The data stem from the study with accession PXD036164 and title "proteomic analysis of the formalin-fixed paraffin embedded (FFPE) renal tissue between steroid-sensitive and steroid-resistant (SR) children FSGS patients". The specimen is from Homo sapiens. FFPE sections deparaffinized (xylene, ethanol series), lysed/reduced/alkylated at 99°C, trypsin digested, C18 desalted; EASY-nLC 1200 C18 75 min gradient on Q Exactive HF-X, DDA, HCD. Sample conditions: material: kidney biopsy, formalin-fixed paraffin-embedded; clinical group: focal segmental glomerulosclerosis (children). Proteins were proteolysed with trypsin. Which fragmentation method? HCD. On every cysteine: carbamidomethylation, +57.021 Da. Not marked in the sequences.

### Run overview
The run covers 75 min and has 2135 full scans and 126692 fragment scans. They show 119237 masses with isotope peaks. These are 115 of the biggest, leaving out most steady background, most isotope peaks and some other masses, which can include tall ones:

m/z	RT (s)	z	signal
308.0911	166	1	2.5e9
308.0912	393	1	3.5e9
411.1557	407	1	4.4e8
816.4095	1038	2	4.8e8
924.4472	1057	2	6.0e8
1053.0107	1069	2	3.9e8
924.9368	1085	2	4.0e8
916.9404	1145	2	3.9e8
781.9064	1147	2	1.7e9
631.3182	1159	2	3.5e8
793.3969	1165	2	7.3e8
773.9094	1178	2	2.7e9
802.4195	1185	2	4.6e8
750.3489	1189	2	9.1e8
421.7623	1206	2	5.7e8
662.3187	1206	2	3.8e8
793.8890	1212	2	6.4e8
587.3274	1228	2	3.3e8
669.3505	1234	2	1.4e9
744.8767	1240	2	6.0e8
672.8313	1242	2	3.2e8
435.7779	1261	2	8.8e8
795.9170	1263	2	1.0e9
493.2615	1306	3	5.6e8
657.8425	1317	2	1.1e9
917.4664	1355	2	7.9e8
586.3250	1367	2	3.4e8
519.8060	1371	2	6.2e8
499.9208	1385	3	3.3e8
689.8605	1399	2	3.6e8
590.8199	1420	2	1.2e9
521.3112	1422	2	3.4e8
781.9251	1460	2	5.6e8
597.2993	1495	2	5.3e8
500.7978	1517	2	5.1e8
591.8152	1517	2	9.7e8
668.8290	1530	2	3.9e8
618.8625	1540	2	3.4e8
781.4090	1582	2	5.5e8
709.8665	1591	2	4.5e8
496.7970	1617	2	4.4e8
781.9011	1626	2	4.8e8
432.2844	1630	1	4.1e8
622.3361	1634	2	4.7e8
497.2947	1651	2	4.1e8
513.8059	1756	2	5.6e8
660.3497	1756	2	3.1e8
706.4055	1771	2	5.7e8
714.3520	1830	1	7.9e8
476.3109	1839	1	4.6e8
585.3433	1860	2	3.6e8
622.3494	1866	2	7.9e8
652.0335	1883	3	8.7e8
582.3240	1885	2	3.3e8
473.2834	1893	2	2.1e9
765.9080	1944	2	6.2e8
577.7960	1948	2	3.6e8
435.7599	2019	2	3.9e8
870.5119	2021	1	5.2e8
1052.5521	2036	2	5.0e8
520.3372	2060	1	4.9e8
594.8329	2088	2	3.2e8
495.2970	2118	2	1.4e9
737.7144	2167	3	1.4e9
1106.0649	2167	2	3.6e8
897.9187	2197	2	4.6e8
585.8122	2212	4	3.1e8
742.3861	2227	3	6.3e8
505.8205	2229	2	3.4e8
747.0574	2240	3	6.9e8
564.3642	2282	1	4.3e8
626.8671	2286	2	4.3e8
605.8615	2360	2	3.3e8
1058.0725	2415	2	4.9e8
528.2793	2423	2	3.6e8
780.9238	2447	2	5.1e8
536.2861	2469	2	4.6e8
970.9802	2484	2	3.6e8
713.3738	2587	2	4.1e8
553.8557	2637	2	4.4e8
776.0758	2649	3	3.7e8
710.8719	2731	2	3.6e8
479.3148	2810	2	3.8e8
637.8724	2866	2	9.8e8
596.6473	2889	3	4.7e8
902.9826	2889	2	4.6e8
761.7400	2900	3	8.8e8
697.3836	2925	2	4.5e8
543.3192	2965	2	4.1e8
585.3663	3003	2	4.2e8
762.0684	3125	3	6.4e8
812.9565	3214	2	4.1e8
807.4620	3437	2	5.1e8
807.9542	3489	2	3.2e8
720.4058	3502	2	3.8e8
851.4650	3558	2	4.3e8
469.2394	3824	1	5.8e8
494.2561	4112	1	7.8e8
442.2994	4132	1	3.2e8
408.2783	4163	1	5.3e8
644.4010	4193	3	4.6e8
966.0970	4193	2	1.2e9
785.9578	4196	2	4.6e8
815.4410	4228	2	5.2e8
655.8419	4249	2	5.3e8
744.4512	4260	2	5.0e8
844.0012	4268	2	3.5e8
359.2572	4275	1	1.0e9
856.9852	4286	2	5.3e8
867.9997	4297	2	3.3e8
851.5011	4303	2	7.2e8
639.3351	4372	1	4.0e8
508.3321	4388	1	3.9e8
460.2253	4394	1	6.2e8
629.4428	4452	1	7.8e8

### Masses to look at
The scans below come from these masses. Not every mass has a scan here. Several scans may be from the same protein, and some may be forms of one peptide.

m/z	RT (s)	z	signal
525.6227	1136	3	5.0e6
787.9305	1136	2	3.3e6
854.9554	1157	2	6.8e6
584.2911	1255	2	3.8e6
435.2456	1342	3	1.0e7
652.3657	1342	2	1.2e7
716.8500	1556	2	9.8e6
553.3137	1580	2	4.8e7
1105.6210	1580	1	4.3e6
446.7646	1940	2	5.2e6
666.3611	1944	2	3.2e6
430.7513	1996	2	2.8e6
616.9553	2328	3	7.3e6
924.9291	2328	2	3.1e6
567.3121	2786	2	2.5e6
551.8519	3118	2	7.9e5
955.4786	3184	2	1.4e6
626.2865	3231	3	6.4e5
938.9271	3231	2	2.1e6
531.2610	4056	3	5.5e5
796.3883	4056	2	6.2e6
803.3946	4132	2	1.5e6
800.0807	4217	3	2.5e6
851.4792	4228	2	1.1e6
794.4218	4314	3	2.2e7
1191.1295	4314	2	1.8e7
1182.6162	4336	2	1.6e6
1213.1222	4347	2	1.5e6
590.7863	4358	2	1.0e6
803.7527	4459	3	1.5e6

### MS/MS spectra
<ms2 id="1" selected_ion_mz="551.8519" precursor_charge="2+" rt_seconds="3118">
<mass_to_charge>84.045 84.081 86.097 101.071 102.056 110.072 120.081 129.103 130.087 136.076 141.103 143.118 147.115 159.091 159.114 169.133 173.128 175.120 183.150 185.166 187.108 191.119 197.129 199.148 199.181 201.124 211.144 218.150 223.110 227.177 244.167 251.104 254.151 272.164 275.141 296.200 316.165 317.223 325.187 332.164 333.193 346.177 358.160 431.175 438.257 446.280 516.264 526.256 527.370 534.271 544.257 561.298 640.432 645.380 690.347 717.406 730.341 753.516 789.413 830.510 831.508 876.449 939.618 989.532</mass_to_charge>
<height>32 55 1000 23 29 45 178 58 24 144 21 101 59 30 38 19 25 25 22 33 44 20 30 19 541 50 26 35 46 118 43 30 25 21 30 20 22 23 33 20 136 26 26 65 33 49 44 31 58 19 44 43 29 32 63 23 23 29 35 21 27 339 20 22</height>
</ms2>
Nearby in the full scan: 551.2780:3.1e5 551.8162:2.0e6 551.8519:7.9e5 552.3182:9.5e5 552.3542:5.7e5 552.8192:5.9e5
Call: YSVLLPLVAK
Match probability: 0.99
Lower-ranked matches: none
From: Peroxisomal coenzyme A diphosphatase NUDT7 (NUDT7, P0C024)
Fragment matches: y1 (147.115), y2 (218.150), y3 (317.223), y6 (640.432), y7 (753.516), y9 (939.618), b2 (251.104), y1-H2O (129.103), y1-NH3 (130.087), y2-NH3 (201.124), b3-H2O (332.164), a2 (223.110), K-NH3 immonium (84.081), L/I immonium (86.097), Y immonium (136.076)
Further peaks fit a co-eluting peptide: LISVEDLWK (2+), giving b2 (227.177), y2 (333.193), y3 (446.280), y5 (690.347), y6 (789.413), y7 (876.449), y8 (989.532)

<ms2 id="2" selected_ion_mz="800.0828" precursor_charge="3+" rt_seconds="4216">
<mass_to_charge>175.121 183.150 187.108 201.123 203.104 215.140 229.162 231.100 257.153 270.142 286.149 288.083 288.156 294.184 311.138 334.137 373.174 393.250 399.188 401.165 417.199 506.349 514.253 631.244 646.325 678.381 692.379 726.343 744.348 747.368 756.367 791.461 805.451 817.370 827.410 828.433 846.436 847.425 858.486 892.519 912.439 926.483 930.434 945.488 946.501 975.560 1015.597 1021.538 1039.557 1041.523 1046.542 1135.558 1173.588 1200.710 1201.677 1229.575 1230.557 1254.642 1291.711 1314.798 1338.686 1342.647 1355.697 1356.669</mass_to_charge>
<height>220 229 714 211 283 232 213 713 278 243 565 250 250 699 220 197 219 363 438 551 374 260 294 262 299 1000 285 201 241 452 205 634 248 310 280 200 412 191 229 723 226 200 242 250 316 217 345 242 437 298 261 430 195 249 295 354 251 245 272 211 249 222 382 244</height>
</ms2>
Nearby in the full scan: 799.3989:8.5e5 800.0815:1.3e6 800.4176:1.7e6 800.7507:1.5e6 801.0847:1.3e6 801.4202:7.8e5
Call: SVTELN[Deamidated]GDIITNTM[Oxidation]TLGDIVFK
Match probability: 0.95
Lower-ranked matches: none
From: Fatty acid-binding protein, liver (FABP1, P07148) (or a close relative)
Fragment matches: y2 (294.184), y3 (393.250), y6 (678.381), y7 (791.461), y8 (892.519), y9 (1039.557), y11 (1254.642), y12 (1355.697), b2 (187.108), b3 (288.156), b4 (417.199), b8 (817.370), b9 (930.434), y9-H2O (1021.538), y12-NH3 (1338.686), b3-H2O (270.142), b4-H2O (399.188), b9-H2O (912.439), b13-NH3 (1342.647), N[Deamidated]GD internal (288.083), LN[Deamidated]GD internal (401.165)

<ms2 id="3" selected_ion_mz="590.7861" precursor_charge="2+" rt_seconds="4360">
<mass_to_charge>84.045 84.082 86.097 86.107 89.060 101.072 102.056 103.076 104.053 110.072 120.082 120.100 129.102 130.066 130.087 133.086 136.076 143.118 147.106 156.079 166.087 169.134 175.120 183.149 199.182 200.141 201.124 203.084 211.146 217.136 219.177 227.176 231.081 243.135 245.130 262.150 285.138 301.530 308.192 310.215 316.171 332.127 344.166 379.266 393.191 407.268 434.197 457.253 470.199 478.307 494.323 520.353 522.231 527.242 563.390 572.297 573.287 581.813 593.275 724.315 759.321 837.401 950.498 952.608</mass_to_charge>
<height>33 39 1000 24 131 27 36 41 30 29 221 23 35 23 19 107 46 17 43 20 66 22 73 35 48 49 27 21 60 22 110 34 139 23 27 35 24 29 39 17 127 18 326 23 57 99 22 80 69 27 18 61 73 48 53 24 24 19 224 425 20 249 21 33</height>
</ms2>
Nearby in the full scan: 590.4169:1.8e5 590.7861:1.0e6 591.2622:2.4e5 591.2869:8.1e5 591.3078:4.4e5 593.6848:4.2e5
Call: [Formyl]-MALLMAEMSR
Match probability: 0.85
Lower-ranked matches: none
From: Vinculin (VCL, P18206)
Fragment matches: y1 (175.120), y2 (262.150), y3 (393.191), y4 (522.231), y5 (593.275), y6 (724.315), y7 (837.401), y8 (950.498), b2 (231.081), b3 (344.166), b4 (457.253), y2-NH3 (245.130), a2 (203.084), a3 (316.171), LL-CO internal (199.182), LL internal (227.176), MAE internal (332.127), E-H2O immonium (84.045), L/I immonium (86.097), E immonium (102.056), M immonium (104.053)

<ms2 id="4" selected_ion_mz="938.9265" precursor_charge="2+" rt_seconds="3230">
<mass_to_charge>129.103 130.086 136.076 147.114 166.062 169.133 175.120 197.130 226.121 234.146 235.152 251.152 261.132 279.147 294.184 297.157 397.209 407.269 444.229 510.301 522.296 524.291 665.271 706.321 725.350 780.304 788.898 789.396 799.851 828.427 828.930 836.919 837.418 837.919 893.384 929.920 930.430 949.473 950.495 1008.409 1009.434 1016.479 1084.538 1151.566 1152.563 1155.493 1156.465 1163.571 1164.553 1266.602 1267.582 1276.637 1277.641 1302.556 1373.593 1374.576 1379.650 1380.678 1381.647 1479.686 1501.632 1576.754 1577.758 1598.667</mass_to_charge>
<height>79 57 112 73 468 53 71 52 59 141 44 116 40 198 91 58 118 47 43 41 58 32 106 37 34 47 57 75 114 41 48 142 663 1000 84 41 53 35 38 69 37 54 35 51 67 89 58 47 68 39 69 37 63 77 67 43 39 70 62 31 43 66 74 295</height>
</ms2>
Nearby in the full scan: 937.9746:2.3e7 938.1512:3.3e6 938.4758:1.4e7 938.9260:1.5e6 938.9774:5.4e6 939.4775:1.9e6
Call: [Formyl]-HIPGAAFFDIDQCSDR
Match probability: 0.85
Lower-ranked matches: none
From: 3-mercaptopyruvate sulfurtransferase (MPST, P25325)
Fragment matches: y1 (175.120), y5 (665.271), y6 (780.304), y7 (893.384), y8 (1008.409), y9 (1155.493), y10 (1302.556), y11 (1373.593), y13 (1501.632), y14²⁺ (799.851), b1 (166.062), b2 (279.147), b2-H2O (261.132), a2 (251.152), prec-H2O²⁺ (929.920), PGA internal (226.121), PGAA internal (297.157), PGAAF internal (444.229), prec-H2O²⁺+i (930.430)

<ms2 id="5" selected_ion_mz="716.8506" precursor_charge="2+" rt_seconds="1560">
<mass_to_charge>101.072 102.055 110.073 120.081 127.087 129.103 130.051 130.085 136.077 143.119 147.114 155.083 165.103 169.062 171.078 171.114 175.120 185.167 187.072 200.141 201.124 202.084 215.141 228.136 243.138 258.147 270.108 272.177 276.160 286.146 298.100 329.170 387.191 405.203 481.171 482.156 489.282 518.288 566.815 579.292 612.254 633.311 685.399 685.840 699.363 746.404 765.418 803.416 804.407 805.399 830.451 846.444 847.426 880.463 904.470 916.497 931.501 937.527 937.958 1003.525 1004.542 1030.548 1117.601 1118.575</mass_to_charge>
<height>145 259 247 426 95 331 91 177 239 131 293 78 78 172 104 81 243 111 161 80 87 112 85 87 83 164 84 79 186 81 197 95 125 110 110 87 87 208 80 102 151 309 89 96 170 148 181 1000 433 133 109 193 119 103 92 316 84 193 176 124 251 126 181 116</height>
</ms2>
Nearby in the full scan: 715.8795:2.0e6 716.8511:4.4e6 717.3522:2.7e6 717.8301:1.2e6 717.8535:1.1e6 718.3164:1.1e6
Call: EGESNLGLDLEEK
Match probability: 0.99
Lower-ranked matches: none
From: Small integral membrane protein 24 (SMIM24, O75264)
Fragment matches: y1 (147.114), y2 (276.160), y3 (405.203), y4 (518.288), y5 (633.311), y6 (746.404), y7 (803.416), y8 (916.497), y9 (1030.548), y10 (1117.601), b2 (187.072), y1-H2O (129.103), y1-NH3 (130.085), y2-H2O (258.147), y3-H2O (387.191), b2-H2O (169.062), b3-H2O (298.100), b6-H2O (612.254), a1 (102.055)

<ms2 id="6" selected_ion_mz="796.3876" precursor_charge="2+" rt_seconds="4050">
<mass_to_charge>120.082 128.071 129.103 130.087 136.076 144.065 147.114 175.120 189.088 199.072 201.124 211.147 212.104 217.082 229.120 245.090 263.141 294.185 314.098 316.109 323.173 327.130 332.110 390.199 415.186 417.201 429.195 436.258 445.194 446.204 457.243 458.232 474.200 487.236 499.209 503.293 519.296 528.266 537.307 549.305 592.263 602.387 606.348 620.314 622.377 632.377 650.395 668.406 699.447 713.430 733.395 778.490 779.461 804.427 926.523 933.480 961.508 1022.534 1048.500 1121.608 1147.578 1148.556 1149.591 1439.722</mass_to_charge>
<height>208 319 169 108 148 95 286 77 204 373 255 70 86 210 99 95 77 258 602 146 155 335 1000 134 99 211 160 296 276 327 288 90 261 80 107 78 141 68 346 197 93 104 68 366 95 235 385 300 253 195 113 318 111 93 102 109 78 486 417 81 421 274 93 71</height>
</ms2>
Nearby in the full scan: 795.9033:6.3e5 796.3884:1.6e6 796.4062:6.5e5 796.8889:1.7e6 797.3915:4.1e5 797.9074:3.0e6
Call: DTDIVDEAIYYFK
Match probability: 0.99
Lower-ranked matches: none
From: Actin-related protein 2/3 complex subunit 3 (ARPC3, O15145)
Fragment matches: y1 (147.114), y2 (294.185), y3 (457.243), y4 (620.314), y5 (733.395), y6 (804.427), y7 (933.480), y8 (1048.500), y9 (1147.578), b2 (217.082), b3 (332.110), b4 (445.194), y1-H2O (129.103), y1-NH3 (130.087), y7-H2O²⁺ (458.232), b2-H2O (199.072), b3-H2O (314.098), a2 (189.088), a4 (417.201), DI-CO internal (201.124), DI internal (229.120), VDEA internal (415.186), F immonium (120.082), Y immonium (136.076)

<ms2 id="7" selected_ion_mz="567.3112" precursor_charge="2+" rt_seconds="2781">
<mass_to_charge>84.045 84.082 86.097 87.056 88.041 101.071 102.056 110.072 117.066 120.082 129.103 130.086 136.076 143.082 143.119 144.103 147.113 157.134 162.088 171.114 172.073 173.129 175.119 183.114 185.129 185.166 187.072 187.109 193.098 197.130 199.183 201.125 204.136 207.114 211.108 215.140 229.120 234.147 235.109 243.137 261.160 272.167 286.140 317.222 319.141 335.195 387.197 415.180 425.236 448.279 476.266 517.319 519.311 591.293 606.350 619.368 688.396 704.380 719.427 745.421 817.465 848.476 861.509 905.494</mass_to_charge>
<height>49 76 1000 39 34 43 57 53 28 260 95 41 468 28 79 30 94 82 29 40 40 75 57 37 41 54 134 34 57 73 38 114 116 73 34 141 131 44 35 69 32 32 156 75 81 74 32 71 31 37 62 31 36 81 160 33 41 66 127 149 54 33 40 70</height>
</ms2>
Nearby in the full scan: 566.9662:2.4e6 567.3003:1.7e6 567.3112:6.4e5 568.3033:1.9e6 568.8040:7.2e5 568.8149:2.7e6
Call: [Formyl]-SLGEISALTSK
Match probability: 0.85
Lower-ranked matches: none
From: Vinculin (VCL, P18206)
Fragment matches: y1 (147.113), y2 (234.147), y3 (335.195), y4 (448.279), y5 (519.311), y6 (606.350), y7 (719.427), y8 (848.476), y9 (905.494), b2 (229.120), b3 (286.140), b4 (415.180), y1-H2O (129.103), y1-NH3 (130.086), b2-H2O (211.108), a1 (88.041), a2 (201.125), LG-CO internal (143.119), AL-CO internal (157.134), LG internal (171.114), AL internal (185.129), GE internal (187.072), LT-H2O internal (197.130), LT internal (215.140), EI internal (243.137), E-H2O immonium (84.045), K-NH3 immonium (84.082), L/I immonium (86.097), E immonium (102.056)

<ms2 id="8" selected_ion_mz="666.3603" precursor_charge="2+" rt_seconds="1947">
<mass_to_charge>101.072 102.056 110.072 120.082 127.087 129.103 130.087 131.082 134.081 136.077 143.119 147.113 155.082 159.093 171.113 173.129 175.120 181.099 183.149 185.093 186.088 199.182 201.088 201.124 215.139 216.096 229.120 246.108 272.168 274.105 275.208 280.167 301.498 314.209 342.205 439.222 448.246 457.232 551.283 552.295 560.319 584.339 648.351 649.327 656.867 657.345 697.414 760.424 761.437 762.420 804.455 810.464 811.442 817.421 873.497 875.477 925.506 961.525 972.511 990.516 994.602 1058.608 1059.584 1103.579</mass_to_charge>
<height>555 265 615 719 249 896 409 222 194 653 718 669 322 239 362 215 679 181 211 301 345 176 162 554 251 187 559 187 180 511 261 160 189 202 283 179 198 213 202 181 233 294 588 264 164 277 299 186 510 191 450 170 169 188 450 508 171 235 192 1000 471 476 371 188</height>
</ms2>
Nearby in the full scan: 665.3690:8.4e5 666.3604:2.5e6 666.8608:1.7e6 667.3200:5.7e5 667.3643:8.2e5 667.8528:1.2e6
Call: [Formyl]-SLLDASEEAIKK
Match probability: 0.55
Lower-ranked matches: S[Formyl]LLDASEEAIKK (prob. 0.15)
From: Vinculin (VCL, P18206), if the peptide is right
Fragment matches under the best match: y1 (147.113), y2 (275.208), y7 (804.455), y8 (875.477), y9 (990.516), y10 (1103.579), y10²⁺ (552.295), b2 (229.120), b3 (342.205), b4 (457.232), y1-H2O (129.103), y1-NH3 (130.087), y9-H2O (972.511), b4-H2O (439.222), a2 (201.124), a3 (314.209), prec-H2O²⁺ (657.345), DAS internal (274.105), E immonium (102.056)

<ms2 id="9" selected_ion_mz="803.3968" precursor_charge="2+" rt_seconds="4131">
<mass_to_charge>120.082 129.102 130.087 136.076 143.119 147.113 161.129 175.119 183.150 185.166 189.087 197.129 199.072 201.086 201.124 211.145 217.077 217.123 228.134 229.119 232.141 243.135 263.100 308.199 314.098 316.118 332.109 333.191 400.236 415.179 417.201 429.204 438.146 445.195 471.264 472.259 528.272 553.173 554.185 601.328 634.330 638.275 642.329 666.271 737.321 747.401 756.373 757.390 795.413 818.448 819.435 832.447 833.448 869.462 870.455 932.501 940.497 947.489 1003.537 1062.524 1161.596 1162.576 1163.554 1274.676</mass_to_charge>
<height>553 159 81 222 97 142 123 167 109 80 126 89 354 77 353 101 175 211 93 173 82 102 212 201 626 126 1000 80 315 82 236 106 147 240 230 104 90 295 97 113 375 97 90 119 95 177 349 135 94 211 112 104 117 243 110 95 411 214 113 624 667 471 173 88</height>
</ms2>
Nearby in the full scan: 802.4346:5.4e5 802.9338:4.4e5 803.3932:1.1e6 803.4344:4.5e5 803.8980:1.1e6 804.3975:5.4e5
Call: unidentified

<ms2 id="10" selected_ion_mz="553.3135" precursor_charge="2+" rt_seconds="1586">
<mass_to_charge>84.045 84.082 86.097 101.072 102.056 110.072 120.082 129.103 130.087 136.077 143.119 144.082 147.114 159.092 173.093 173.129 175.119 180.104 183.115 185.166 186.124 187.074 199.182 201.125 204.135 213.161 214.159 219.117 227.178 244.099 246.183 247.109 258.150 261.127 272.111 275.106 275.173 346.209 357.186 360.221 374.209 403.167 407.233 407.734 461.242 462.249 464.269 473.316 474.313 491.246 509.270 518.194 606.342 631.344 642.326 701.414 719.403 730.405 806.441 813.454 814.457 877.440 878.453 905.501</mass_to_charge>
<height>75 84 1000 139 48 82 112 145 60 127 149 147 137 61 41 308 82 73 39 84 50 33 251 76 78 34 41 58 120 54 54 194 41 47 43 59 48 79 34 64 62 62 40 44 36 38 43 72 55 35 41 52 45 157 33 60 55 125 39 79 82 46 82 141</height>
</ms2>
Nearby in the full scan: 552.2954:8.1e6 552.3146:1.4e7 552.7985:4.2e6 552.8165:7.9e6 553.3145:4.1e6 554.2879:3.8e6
Compared with scan 7, this peptide measures about 28.00 Da lighter. The peaks in common include scan 7's y1 and y9. Moved by the same mass: scan 7's b2 to 201.125, b3 to 258.150.
Call: SLGEISALTSK
Match probability: 0.98
Lower-ranked matches: none
From: Vinculin (VCL, P18206)
Fragment matches: y1 (147.114), y7²⁺ (360.221), y9 (905.501), b2 (201.125), b3 (258.150), y1-H2O (129.103), y1-NH3 (130.087), b2-H2O (183.115), a2 (173.129), E-H2O immonium (84.045), K-NH3 immonium (84.082), L/I immonium (86.097), E immonium (102.056)

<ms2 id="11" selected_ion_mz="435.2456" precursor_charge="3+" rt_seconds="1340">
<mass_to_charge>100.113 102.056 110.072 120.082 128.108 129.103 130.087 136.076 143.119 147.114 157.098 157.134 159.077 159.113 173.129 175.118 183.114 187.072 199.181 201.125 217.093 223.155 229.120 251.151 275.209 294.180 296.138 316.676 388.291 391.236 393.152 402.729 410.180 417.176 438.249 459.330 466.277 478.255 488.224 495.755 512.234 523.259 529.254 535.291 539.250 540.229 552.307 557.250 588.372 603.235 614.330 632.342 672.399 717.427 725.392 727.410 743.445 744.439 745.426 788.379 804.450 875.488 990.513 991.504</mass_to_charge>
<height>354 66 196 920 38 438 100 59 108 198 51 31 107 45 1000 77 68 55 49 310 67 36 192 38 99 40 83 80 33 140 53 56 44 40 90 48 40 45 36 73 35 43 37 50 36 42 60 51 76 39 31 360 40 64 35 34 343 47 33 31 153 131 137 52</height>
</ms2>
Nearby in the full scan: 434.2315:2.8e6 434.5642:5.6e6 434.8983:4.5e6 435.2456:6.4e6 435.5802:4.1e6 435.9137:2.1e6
Call: SLLDASEEAIKK
Match probability: 0.99
Lower-ranked matches: none
From: Vinculin (VCL, P18206)
Fragment matches: y1 (147.114), y2 (275.209), y3 (388.291), y4 (459.330), y5 (588.372), y6 (717.427), y7 (804.450), y7²⁺ (402.729), y8 (875.488), y8²⁺ (438.249), y9 (990.513), y9²⁺ (495.755), y10²⁺ (552.307), b2 (201.125), y1-H2O (129.103), y1-NH3 (130.087), b2-H2O (183.114), a2 (173.129), E immonium (102.056)

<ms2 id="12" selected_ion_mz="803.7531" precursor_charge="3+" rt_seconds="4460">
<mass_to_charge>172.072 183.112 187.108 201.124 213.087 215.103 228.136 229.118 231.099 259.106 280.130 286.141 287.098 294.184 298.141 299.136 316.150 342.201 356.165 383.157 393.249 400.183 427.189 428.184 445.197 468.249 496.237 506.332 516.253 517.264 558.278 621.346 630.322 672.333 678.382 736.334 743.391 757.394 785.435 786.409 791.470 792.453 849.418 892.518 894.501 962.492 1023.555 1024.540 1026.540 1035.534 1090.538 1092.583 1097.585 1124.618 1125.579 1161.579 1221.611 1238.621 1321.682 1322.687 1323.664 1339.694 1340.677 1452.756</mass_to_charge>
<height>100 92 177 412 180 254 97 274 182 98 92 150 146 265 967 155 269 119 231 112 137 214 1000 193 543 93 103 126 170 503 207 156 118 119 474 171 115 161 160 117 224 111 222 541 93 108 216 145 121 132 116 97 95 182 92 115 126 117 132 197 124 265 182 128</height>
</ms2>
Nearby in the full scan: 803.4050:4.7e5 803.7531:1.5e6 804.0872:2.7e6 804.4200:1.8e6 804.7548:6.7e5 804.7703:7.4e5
Against scan 2, the neutral mass is about 11.01 Da heavier. Shared peaks include that scan's y2, y3, y6, y7 and y8.
Call: [Formyl]-SVTELNGDIITNTMTLGDIVFK
Match probability: 0.90
Lower-ranked matches: none
From: Fatty acid-binding protein, liver (FABP1, P07148) (or a close relative)
Fragment matches: y2 (294.184), y3 (393.249), y4 (506.332), y6 (678.382), y7 (791.470), y8 (892.518), y9 (1023.555), y10 (1124.618), y11 (1238.621), y12 (1339.694), y13 (1452.756), b2 (215.103), b3 (316.150), b4 (445.197), b5 (558.278), b6 (672.333), y11-NH3 (1221.611), y12-H2O (1321.682), y12-NH3 (1322.687), b3-H2O (298.141), b4-H2O (427.189), a2 (187.108), NG internal (172.072), VT-H2O internal (183.112), VT internal (201.124), TE-H2O internal (213.087), LN internal (228.136), DI internal (229.118), TE internal (231.099), GDI internal (286.141), NGD internal (287.098), DII internal (342.201), LNGD internal (400.183)

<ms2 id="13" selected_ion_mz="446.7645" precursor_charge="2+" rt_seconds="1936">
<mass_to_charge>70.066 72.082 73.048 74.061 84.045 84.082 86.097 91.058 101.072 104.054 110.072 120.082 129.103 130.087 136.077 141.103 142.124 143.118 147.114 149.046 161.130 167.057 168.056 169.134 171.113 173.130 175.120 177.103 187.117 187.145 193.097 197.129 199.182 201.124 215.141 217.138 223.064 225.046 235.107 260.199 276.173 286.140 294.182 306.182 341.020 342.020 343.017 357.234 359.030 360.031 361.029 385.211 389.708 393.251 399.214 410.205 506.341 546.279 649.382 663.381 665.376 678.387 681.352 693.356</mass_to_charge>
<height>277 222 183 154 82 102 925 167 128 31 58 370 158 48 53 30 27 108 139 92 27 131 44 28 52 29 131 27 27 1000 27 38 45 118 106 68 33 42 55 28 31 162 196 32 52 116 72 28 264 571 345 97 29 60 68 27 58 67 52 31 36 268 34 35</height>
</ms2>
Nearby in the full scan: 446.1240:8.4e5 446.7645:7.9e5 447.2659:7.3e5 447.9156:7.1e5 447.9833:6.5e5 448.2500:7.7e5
Compared with scan 12, this peptide measures about 1516.72 Da lighter. The peaks in common include that scan's y2, y3, y4 and y6.
Call: TLGDIVFK
Match probability: 0.80
Lower-ranked matches: none
From: Fatty acid-binding protein, liver (FABP1, P07148) (or a close relative), if the peptide is right
Fragment matches: y1 (147.114), y2 (294.182), y3 (393.251), y4 (506.341), y6 (678.387), b2 (215.141), y1-H2O (129.103), y1-NH3 (130.087), y2-H2O (276.173), b2-H2O (197.129), a1 (74.061), a2 (187.145), LG-CO internal (143.118), LG internal (171.113), LGD internal (286.140), GDIV internal (385.211), V immonium (72.082), K-NH3 immonium (84.082), L/I immonium (86.097), F immonium (120.082)

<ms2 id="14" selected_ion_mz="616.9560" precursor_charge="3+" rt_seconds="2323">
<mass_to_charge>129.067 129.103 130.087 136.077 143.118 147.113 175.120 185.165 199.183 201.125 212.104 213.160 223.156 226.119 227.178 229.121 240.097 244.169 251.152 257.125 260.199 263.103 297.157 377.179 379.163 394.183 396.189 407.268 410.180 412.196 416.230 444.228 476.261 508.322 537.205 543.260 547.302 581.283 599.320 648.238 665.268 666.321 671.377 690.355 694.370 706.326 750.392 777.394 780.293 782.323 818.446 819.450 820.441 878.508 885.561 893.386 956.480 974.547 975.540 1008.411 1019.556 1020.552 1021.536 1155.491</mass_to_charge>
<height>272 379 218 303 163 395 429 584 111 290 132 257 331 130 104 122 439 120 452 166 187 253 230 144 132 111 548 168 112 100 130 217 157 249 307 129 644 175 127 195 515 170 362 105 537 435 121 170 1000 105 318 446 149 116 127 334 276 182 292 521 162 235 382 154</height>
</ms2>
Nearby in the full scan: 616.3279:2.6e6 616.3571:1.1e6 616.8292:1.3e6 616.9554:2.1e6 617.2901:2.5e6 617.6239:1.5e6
Against scan 4, the neutral mass is about 27.99 Da lighter. The peaks in common include that scan's y1, y5, y6, y7, y8 and y9. Shifted by that mass: that scan's b2 to 251.152.
Call: HIPGAAFFDIDQCSDR
Match probability: 0.99
Lower-ranked matches: none
From: 3-mercaptopyruvate sulfurtransferase (MPST, P25325)
Fragment matches: y1 (175.120), y3 (377.179), y4 (537.205), y5 (665.268), y6 (780.293), y7 (893.386), y8 (1008.411), y9 (1155.491), b2 (251.152), b5 (476.261), b6 (547.302), b7 (694.370), b9 (956.480), y5-NH3 (648.238), a2 (223.156), PGA internal (226.119), PGAA internal (297.157), PGAAF internal (444.228)

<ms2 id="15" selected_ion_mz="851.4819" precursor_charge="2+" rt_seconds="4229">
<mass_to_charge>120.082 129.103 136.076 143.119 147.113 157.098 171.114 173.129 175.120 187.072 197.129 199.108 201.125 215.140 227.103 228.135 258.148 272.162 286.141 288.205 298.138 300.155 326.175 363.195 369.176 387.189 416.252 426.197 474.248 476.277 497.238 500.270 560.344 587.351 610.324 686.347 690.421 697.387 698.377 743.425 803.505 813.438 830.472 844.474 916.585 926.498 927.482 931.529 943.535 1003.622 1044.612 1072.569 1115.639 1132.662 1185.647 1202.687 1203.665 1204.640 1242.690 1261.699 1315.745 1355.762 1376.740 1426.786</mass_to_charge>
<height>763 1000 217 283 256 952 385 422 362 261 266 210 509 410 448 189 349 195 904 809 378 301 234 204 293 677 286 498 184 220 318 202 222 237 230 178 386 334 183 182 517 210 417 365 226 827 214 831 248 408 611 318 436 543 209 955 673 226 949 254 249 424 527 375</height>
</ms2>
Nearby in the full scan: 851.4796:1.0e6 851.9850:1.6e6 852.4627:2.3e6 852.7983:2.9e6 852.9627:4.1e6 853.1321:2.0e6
Call: SLGEISALTSK[Formyl]LADLR
Match probability: 0.90
Lower-ranked matches: none
From: Vinculin (VCL, P18206)
Fragment matches: y1 (175.120), y2 (288.205), y5 (587.351), y7 (830.472), y8 (931.529), y9 (1044.612), y10 (1115.639), y11 (1202.687), y12 (1315.745), b2 (201.125), b3 (258.148), b4 (387.189), b5 (500.270), y7-NH3 (813.438), y11-NH3 (1185.647), y13-H2O (1426.786), b4-H2O (369.176), a2 (173.129), ISA internal (272.162), LGE internal (300.155)

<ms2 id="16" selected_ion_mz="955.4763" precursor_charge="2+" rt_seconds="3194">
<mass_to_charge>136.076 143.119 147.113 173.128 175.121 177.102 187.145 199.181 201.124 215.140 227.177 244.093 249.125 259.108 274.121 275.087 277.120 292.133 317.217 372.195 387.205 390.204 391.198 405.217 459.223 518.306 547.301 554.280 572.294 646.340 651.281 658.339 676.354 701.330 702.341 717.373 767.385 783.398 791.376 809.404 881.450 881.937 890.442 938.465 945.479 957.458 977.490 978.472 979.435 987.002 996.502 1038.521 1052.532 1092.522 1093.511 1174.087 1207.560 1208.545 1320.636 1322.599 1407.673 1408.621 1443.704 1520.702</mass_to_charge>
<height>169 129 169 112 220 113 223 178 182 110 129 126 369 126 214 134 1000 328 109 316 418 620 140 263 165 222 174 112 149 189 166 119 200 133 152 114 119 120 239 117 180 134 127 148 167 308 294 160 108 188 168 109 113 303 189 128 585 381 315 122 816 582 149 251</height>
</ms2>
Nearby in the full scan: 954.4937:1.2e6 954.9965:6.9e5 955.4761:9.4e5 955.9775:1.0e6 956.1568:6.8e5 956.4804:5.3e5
Call: EFLLSLDDSVDETEAVK
Match probability: 0.99
Lower-ranked matches: none
From: Serrate RNA effector molecule homolog (SRRT, Q9BXP5)
Fragment matches: y1 (147.113), y3 (317.217), y5 (547.301), y6 (676.354), y7 (791.376), y8 (890.442), y9 (977.490), y10 (1092.522), y12 (1320.636), y13 (1407.673), y14 (1520.702), b2 (277.120), b3 (390.204), y6-H2O (658.339), y16-H2O²⁺ (881.937), b2-H2O (259.108), b3-H2O (372.195), a2 (249.125)

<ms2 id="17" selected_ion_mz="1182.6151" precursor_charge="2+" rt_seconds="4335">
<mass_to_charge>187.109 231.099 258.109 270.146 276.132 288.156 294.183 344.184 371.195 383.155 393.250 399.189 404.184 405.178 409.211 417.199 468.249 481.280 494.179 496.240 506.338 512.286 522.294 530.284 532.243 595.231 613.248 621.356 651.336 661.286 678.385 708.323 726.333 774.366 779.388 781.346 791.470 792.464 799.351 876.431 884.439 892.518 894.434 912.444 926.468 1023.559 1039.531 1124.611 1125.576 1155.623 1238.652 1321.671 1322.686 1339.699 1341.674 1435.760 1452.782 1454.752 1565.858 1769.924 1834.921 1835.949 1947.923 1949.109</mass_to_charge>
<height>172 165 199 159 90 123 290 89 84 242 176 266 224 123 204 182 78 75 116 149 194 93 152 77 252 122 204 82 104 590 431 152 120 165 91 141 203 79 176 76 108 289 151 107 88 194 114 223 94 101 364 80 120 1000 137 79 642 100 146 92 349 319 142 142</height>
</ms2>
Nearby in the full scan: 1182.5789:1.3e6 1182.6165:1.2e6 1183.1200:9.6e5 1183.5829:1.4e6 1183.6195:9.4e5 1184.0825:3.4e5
Relative to scan 12, the neutral mass is about 45.02 Da lighter. Recurring here: scan 12's y4, y6, y7, y8, y9, y10, y12 and y13.
Call: SVTELN[Ammonia-loss]GDIITNTMTLGDIVFK
Match probability: 0.70
Lower-ranked matches: none
From: Fatty acid-binding protein, liver (FABP1, P07148) (or a close relative), if the peptide is right
Fragment matches: y2 (294.183), y3 (393.250), y4 (506.338), y5 (621.356), y6 (678.385), y7 (791.470), y8 (892.518), y9 (1023.559), y10 (1124.611), y11 (1238.652), y12 (1339.699), y13 (1452.782), y14 (1565.858), y17 (1834.921), b2 (187.109), b3 (288.156), b4 (417.199), b5 (530.284), b8 (799.351), b9 (912.444), b13 (1341.674), y12-NH3 (1322.686), y13-NH3 (1435.760), b3-H2O (270.146), b4-H2O (399.189), b8-H2O (781.346), b9-H2O (894.434), a9 (884.439), TE internal (231.099), TEL internal (344.184), LN[Ammonia-loss]GD internal (383.155)

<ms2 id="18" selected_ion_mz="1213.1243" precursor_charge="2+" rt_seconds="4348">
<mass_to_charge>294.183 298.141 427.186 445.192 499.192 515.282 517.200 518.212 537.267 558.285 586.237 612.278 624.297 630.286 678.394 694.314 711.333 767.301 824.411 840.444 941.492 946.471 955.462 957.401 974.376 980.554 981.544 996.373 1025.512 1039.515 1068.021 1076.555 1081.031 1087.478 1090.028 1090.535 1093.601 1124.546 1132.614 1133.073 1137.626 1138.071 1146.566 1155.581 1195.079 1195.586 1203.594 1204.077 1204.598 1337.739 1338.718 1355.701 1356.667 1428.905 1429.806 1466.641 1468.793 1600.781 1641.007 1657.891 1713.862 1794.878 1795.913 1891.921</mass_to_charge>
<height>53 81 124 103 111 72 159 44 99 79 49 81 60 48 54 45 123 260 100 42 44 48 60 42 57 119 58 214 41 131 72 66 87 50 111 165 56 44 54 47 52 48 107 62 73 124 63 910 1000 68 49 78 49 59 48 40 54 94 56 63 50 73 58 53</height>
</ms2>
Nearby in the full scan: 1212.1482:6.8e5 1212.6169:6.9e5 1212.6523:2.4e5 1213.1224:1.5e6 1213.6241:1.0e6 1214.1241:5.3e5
Call: [Formyl]-SVTELNGDIITNTM[Oxidation]TLGDIVFK
Match probability: 0.35
Lower-ranked matches: none
From: Fatty acid-binding protein, liver (FABP1, P07148) (or a close relative), if the peptide is right
Fragment matches: y2 (294.183), y6 (678.394), y12 (1355.701), y13 (1468.793), y21²⁺ (1155.581), b4 (445.192), b5 (558.285), y15-NH3²⁺ (840.444), b3-H2O (298.141), b4-H2O (427.186), b7-H2O (711.333), prec-NH3²⁺ (1204.598)

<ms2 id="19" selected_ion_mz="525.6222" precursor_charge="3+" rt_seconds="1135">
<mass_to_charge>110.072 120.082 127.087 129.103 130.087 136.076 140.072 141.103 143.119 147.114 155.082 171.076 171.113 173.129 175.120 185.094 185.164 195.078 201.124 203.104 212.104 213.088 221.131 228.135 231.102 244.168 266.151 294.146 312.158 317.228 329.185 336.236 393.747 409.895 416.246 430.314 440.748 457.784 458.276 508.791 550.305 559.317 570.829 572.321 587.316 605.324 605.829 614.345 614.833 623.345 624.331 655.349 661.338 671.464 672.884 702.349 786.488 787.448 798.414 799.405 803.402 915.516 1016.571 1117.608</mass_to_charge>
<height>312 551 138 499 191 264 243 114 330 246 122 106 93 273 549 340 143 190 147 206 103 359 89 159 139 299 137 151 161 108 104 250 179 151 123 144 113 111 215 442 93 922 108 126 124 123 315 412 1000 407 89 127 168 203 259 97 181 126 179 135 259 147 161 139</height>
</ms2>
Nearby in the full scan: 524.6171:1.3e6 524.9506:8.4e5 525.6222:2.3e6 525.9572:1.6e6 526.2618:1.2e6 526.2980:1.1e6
Call: ETVQTTEDQILK[Methyl]R
Match probability: 0.90
Lower-ranked matches: none
From: Vinculin (VCL, P18206)
Fragment matches: y1 (175.120), y2 (317.228), y3 (430.314), y5 (671.464), y5²⁺ (336.236), y6 (786.488), y6²⁺ (393.747), y7 (915.516), y8 (1016.571), y8²⁺ (508.791), y9 (1117.608), y9²⁺ (559.317), y10²⁺ (623.345), y11²⁺ (672.884), b2 (231.102), y9-H2O²⁺ (550.305), y10-H2O²⁺ (614.345), y10-NH3²⁺ (614.833), b2-H2O (213.088), b3-H2O (312.158), a2 (203.104), TV-CO internal (173.129), TV internal (201.124), VQ internal (228.135), TVQ internal (329.185)

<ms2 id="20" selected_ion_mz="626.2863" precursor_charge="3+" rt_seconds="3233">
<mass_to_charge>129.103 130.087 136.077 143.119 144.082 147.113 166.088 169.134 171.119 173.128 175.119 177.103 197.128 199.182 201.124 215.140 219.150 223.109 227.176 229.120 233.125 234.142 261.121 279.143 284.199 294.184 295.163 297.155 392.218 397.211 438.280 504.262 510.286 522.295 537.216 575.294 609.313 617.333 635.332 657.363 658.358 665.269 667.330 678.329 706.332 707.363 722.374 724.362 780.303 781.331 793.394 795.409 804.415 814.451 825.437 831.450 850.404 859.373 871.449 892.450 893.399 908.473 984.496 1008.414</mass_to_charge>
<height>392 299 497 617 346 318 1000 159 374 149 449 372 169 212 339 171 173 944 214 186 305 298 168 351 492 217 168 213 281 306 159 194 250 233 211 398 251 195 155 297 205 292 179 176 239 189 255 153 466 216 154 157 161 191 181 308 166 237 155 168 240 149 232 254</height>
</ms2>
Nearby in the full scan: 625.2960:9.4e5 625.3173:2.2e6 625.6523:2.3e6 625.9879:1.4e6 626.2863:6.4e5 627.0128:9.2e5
The same neutral mass as scan 4, in a different charge state and at about the same time. Shared peaks include scan 4's b2, y1, y5, y6, y7 and y8.
Call: [Formyl]-HIPGAAFFDIDQCSDR
Match probability: 0.80
Lower-ranked matches: none
From: 3-mercaptopyruvate sulfurtransferase (MPST, P25325), if the peptide is right
Fragment matches: y1 (175.119), y4 (537.216), y5 (665.269), y6 (780.303), y7 (893.399), y8 (1008.414), b2 (279.143), b5 (504.262), b6 (575.294), b7 (722.374)

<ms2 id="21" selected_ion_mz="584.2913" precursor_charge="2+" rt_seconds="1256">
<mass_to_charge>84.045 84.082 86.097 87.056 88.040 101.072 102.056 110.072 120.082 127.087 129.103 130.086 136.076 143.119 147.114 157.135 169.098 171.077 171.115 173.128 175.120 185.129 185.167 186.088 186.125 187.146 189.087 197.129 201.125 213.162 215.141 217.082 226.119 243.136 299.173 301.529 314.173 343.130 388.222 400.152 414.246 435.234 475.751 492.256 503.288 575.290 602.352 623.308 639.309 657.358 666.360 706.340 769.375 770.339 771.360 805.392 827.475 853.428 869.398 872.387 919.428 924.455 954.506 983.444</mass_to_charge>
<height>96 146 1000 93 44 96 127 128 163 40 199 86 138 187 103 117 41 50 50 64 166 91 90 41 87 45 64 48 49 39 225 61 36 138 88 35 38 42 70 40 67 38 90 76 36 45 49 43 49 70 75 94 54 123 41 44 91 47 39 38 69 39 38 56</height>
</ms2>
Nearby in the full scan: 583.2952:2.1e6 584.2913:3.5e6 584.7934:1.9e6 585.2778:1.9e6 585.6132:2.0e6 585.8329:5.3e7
Call: LANVM[Oxidation]MGPYR
Match probability: 0.90
Lower-ranked matches: LANVMM[Oxidation]GPYR (prob. 0.05)
From: Vinculin (VCL, P18206)
Fragment matches under the best match: y1 (175.120), y3 (435.234), y4 (492.256), y5 (623.308), y6 (770.339), y7 (869.398), y8 (983.444), b2 (185.129), b3 (299.173), y6-CH4SO (706.340), a2 (157.135), prec-H2O²⁺ (575.290), L/I immonium (86.097), N immonium (87.056), Y immonium (136.076)

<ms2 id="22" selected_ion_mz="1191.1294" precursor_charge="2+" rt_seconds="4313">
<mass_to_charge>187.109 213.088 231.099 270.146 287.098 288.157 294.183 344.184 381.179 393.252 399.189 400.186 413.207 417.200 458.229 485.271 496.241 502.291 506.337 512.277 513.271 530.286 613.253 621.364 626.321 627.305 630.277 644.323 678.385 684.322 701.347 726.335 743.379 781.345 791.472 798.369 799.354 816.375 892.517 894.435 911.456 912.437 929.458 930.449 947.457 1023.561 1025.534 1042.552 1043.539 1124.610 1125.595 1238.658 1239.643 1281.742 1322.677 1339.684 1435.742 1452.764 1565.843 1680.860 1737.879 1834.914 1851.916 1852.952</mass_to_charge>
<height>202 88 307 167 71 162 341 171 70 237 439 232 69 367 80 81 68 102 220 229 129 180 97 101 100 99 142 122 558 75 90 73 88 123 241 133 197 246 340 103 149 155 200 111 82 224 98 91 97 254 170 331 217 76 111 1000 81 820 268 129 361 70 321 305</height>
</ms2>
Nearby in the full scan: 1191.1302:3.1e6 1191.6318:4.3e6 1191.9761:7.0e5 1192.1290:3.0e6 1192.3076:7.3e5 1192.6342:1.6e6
Relative to scan 12, the neutral mass is about 27.99 Da lighter. The peaks in common include scan 12's y4, y6, y7, y8, y9, y10, y12 and y13. Shifted by that mass: scan 12's b2 to 187.109, b3 to 288.157, b4 to 417.200, b5 to 530.286.
Call: SVTELNGDIITNTMTLGDIVFK
Match probability: 0.99
Lower-ranked matches: none
From: Fatty acid-binding protein, liver (FABP1, P07148) (or a close relative)
Fragment matches: y2 (294.183), y3 (393.252), y4 (506.337), y5 (621.364), y6 (678.385), y7 (791.472), y8 (892.517), y9 (1023.561), y10 (1124.610), y11 (1238.658), y12 (1339.684), y13 (1452.764), y14 (1565.843), b2 (187.109), b3 (288.157), b4 (417.200), b5 (530.286), b6 (644.323), b7 (701.347), b8 (816.375), b9 (929.458), b10 (1042.552), y12-NH3 (1322.677), y13-NH3 (1435.742), y17-NH3 (1834.914), b3-H2O (270.146), b4-H2O (399.189), b5-H2O (512.277), b6-H2O (626.321), b6-NH3 (627.305), b7-NH3 (684.322), b8-H2O (798.369), b8-NH3 (799.354), b9-H2O (911.456), b9-NH3 (912.437), b10-NH3 (1025.534), b11-H2O (1125.595), b12-H2O (1239.643), a5 (502.291), TE-H2O internal (213.088), TE internal (231.099), NGD internal (287.098), TEL internal (344.184), LNGD internal (400.186), TELN internal (458.229)

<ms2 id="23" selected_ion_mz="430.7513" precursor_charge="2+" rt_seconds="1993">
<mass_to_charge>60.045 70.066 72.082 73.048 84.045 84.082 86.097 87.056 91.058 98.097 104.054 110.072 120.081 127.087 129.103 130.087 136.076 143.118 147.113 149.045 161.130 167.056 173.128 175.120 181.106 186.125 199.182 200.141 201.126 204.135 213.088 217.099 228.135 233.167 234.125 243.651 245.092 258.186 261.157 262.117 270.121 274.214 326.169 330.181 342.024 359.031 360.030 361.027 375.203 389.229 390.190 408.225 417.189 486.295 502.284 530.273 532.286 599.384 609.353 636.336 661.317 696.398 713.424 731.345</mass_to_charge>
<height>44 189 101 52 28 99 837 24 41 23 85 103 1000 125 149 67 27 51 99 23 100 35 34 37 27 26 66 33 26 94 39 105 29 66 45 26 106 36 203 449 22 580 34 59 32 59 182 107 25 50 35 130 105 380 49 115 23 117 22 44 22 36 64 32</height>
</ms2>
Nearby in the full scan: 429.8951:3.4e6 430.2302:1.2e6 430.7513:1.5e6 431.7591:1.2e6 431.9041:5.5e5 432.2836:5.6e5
Call: none found

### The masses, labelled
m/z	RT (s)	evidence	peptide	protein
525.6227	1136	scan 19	ETVQTTEDQILK[Methyl]R	VCL
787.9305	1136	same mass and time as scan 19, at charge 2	ETVQTTEDQILK[Methyl]R	VCL
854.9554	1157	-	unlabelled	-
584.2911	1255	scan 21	LANVM[Oxidation]MGPYR (site uncertain)	VCL
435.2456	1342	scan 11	SLLDASEEAIKK	VCL
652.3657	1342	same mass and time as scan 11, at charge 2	SLLDASEEAIKK	VCL
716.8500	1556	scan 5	EGESNLGLDLEEK	SMIM24
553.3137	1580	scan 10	SLGEISALTSK	VCL
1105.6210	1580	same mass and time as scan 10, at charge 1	SLGEISALTSK	VCL
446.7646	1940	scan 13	TLGDIVFK (uncertain)	FABP1 (or a close relative), if the peptide is right
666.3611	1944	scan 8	[Formyl]-SLLDASEEAIKK (uncertain)	VCL, if the peptide is right
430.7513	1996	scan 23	unlabelled	-
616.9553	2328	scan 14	HIPGAAFFDIDQCSDR	MPST
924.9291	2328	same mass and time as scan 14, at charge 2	HIPGAAFFDIDQCSDR	MPST
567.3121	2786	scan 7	[Formyl]-SLGEISALTSK	VCL
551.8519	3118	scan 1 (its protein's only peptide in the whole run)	YSVLLPLVAK	NUDT7 (rests on one peptide)
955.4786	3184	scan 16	EFLLSLDDSVDETEAVK	SRRT
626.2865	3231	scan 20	[Formyl]-HIPGAAFFDIDQCSDR (uncertain)	MPST, if the peptide is right
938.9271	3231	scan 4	[Formyl]-HIPGAAFFDIDQCSDR	MPST
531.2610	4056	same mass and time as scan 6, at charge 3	DTDIVDEAIYYFK	ARPC3
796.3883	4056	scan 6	DTDIVDEAIYYFK	ARPC3
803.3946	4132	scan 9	unlabelled	-
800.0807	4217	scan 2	SVTELN[Deamidated]GDIITNTM[Oxidation]TLGDIVFK	FABP1 (or a close relative)
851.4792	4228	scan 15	SLGEISALTSK[Formyl]LADLR	VCL
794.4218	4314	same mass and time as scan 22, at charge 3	SVTELNGDIITNTMTLGDIVFK	FABP1 (or a close relative)
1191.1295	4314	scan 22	SVTELNGDIITNTMTLGDIVFK	FABP1 (or a close relative)
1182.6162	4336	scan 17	SVTELN[Ammonia-loss]GDIITNTMTLGDIVFK (uncertain)	FABP1 (or a close relative), if the peptide is right
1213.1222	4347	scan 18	[Formyl]-SVTELNGDIITNTM[Oxidation]TLGDIVFK (only a guess)	FABP1 (or a close relative), if the peptide is right
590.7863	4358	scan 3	[Formyl]-MALLMAEMSR	VCL
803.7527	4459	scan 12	[Formyl]-SVTELNGDIITNTMTLGDIVFK	FABP1 (or a close relative)

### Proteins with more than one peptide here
- Scans 3, 7, 10, 11, 15, 19 and 21: 6 peptides of Vinculin (VCL, P18206). These scans cover residues 60-72, 434-449, 529-538, 721-732 and 994-1003 of its 1134 residues. Scan 8 may belong here too.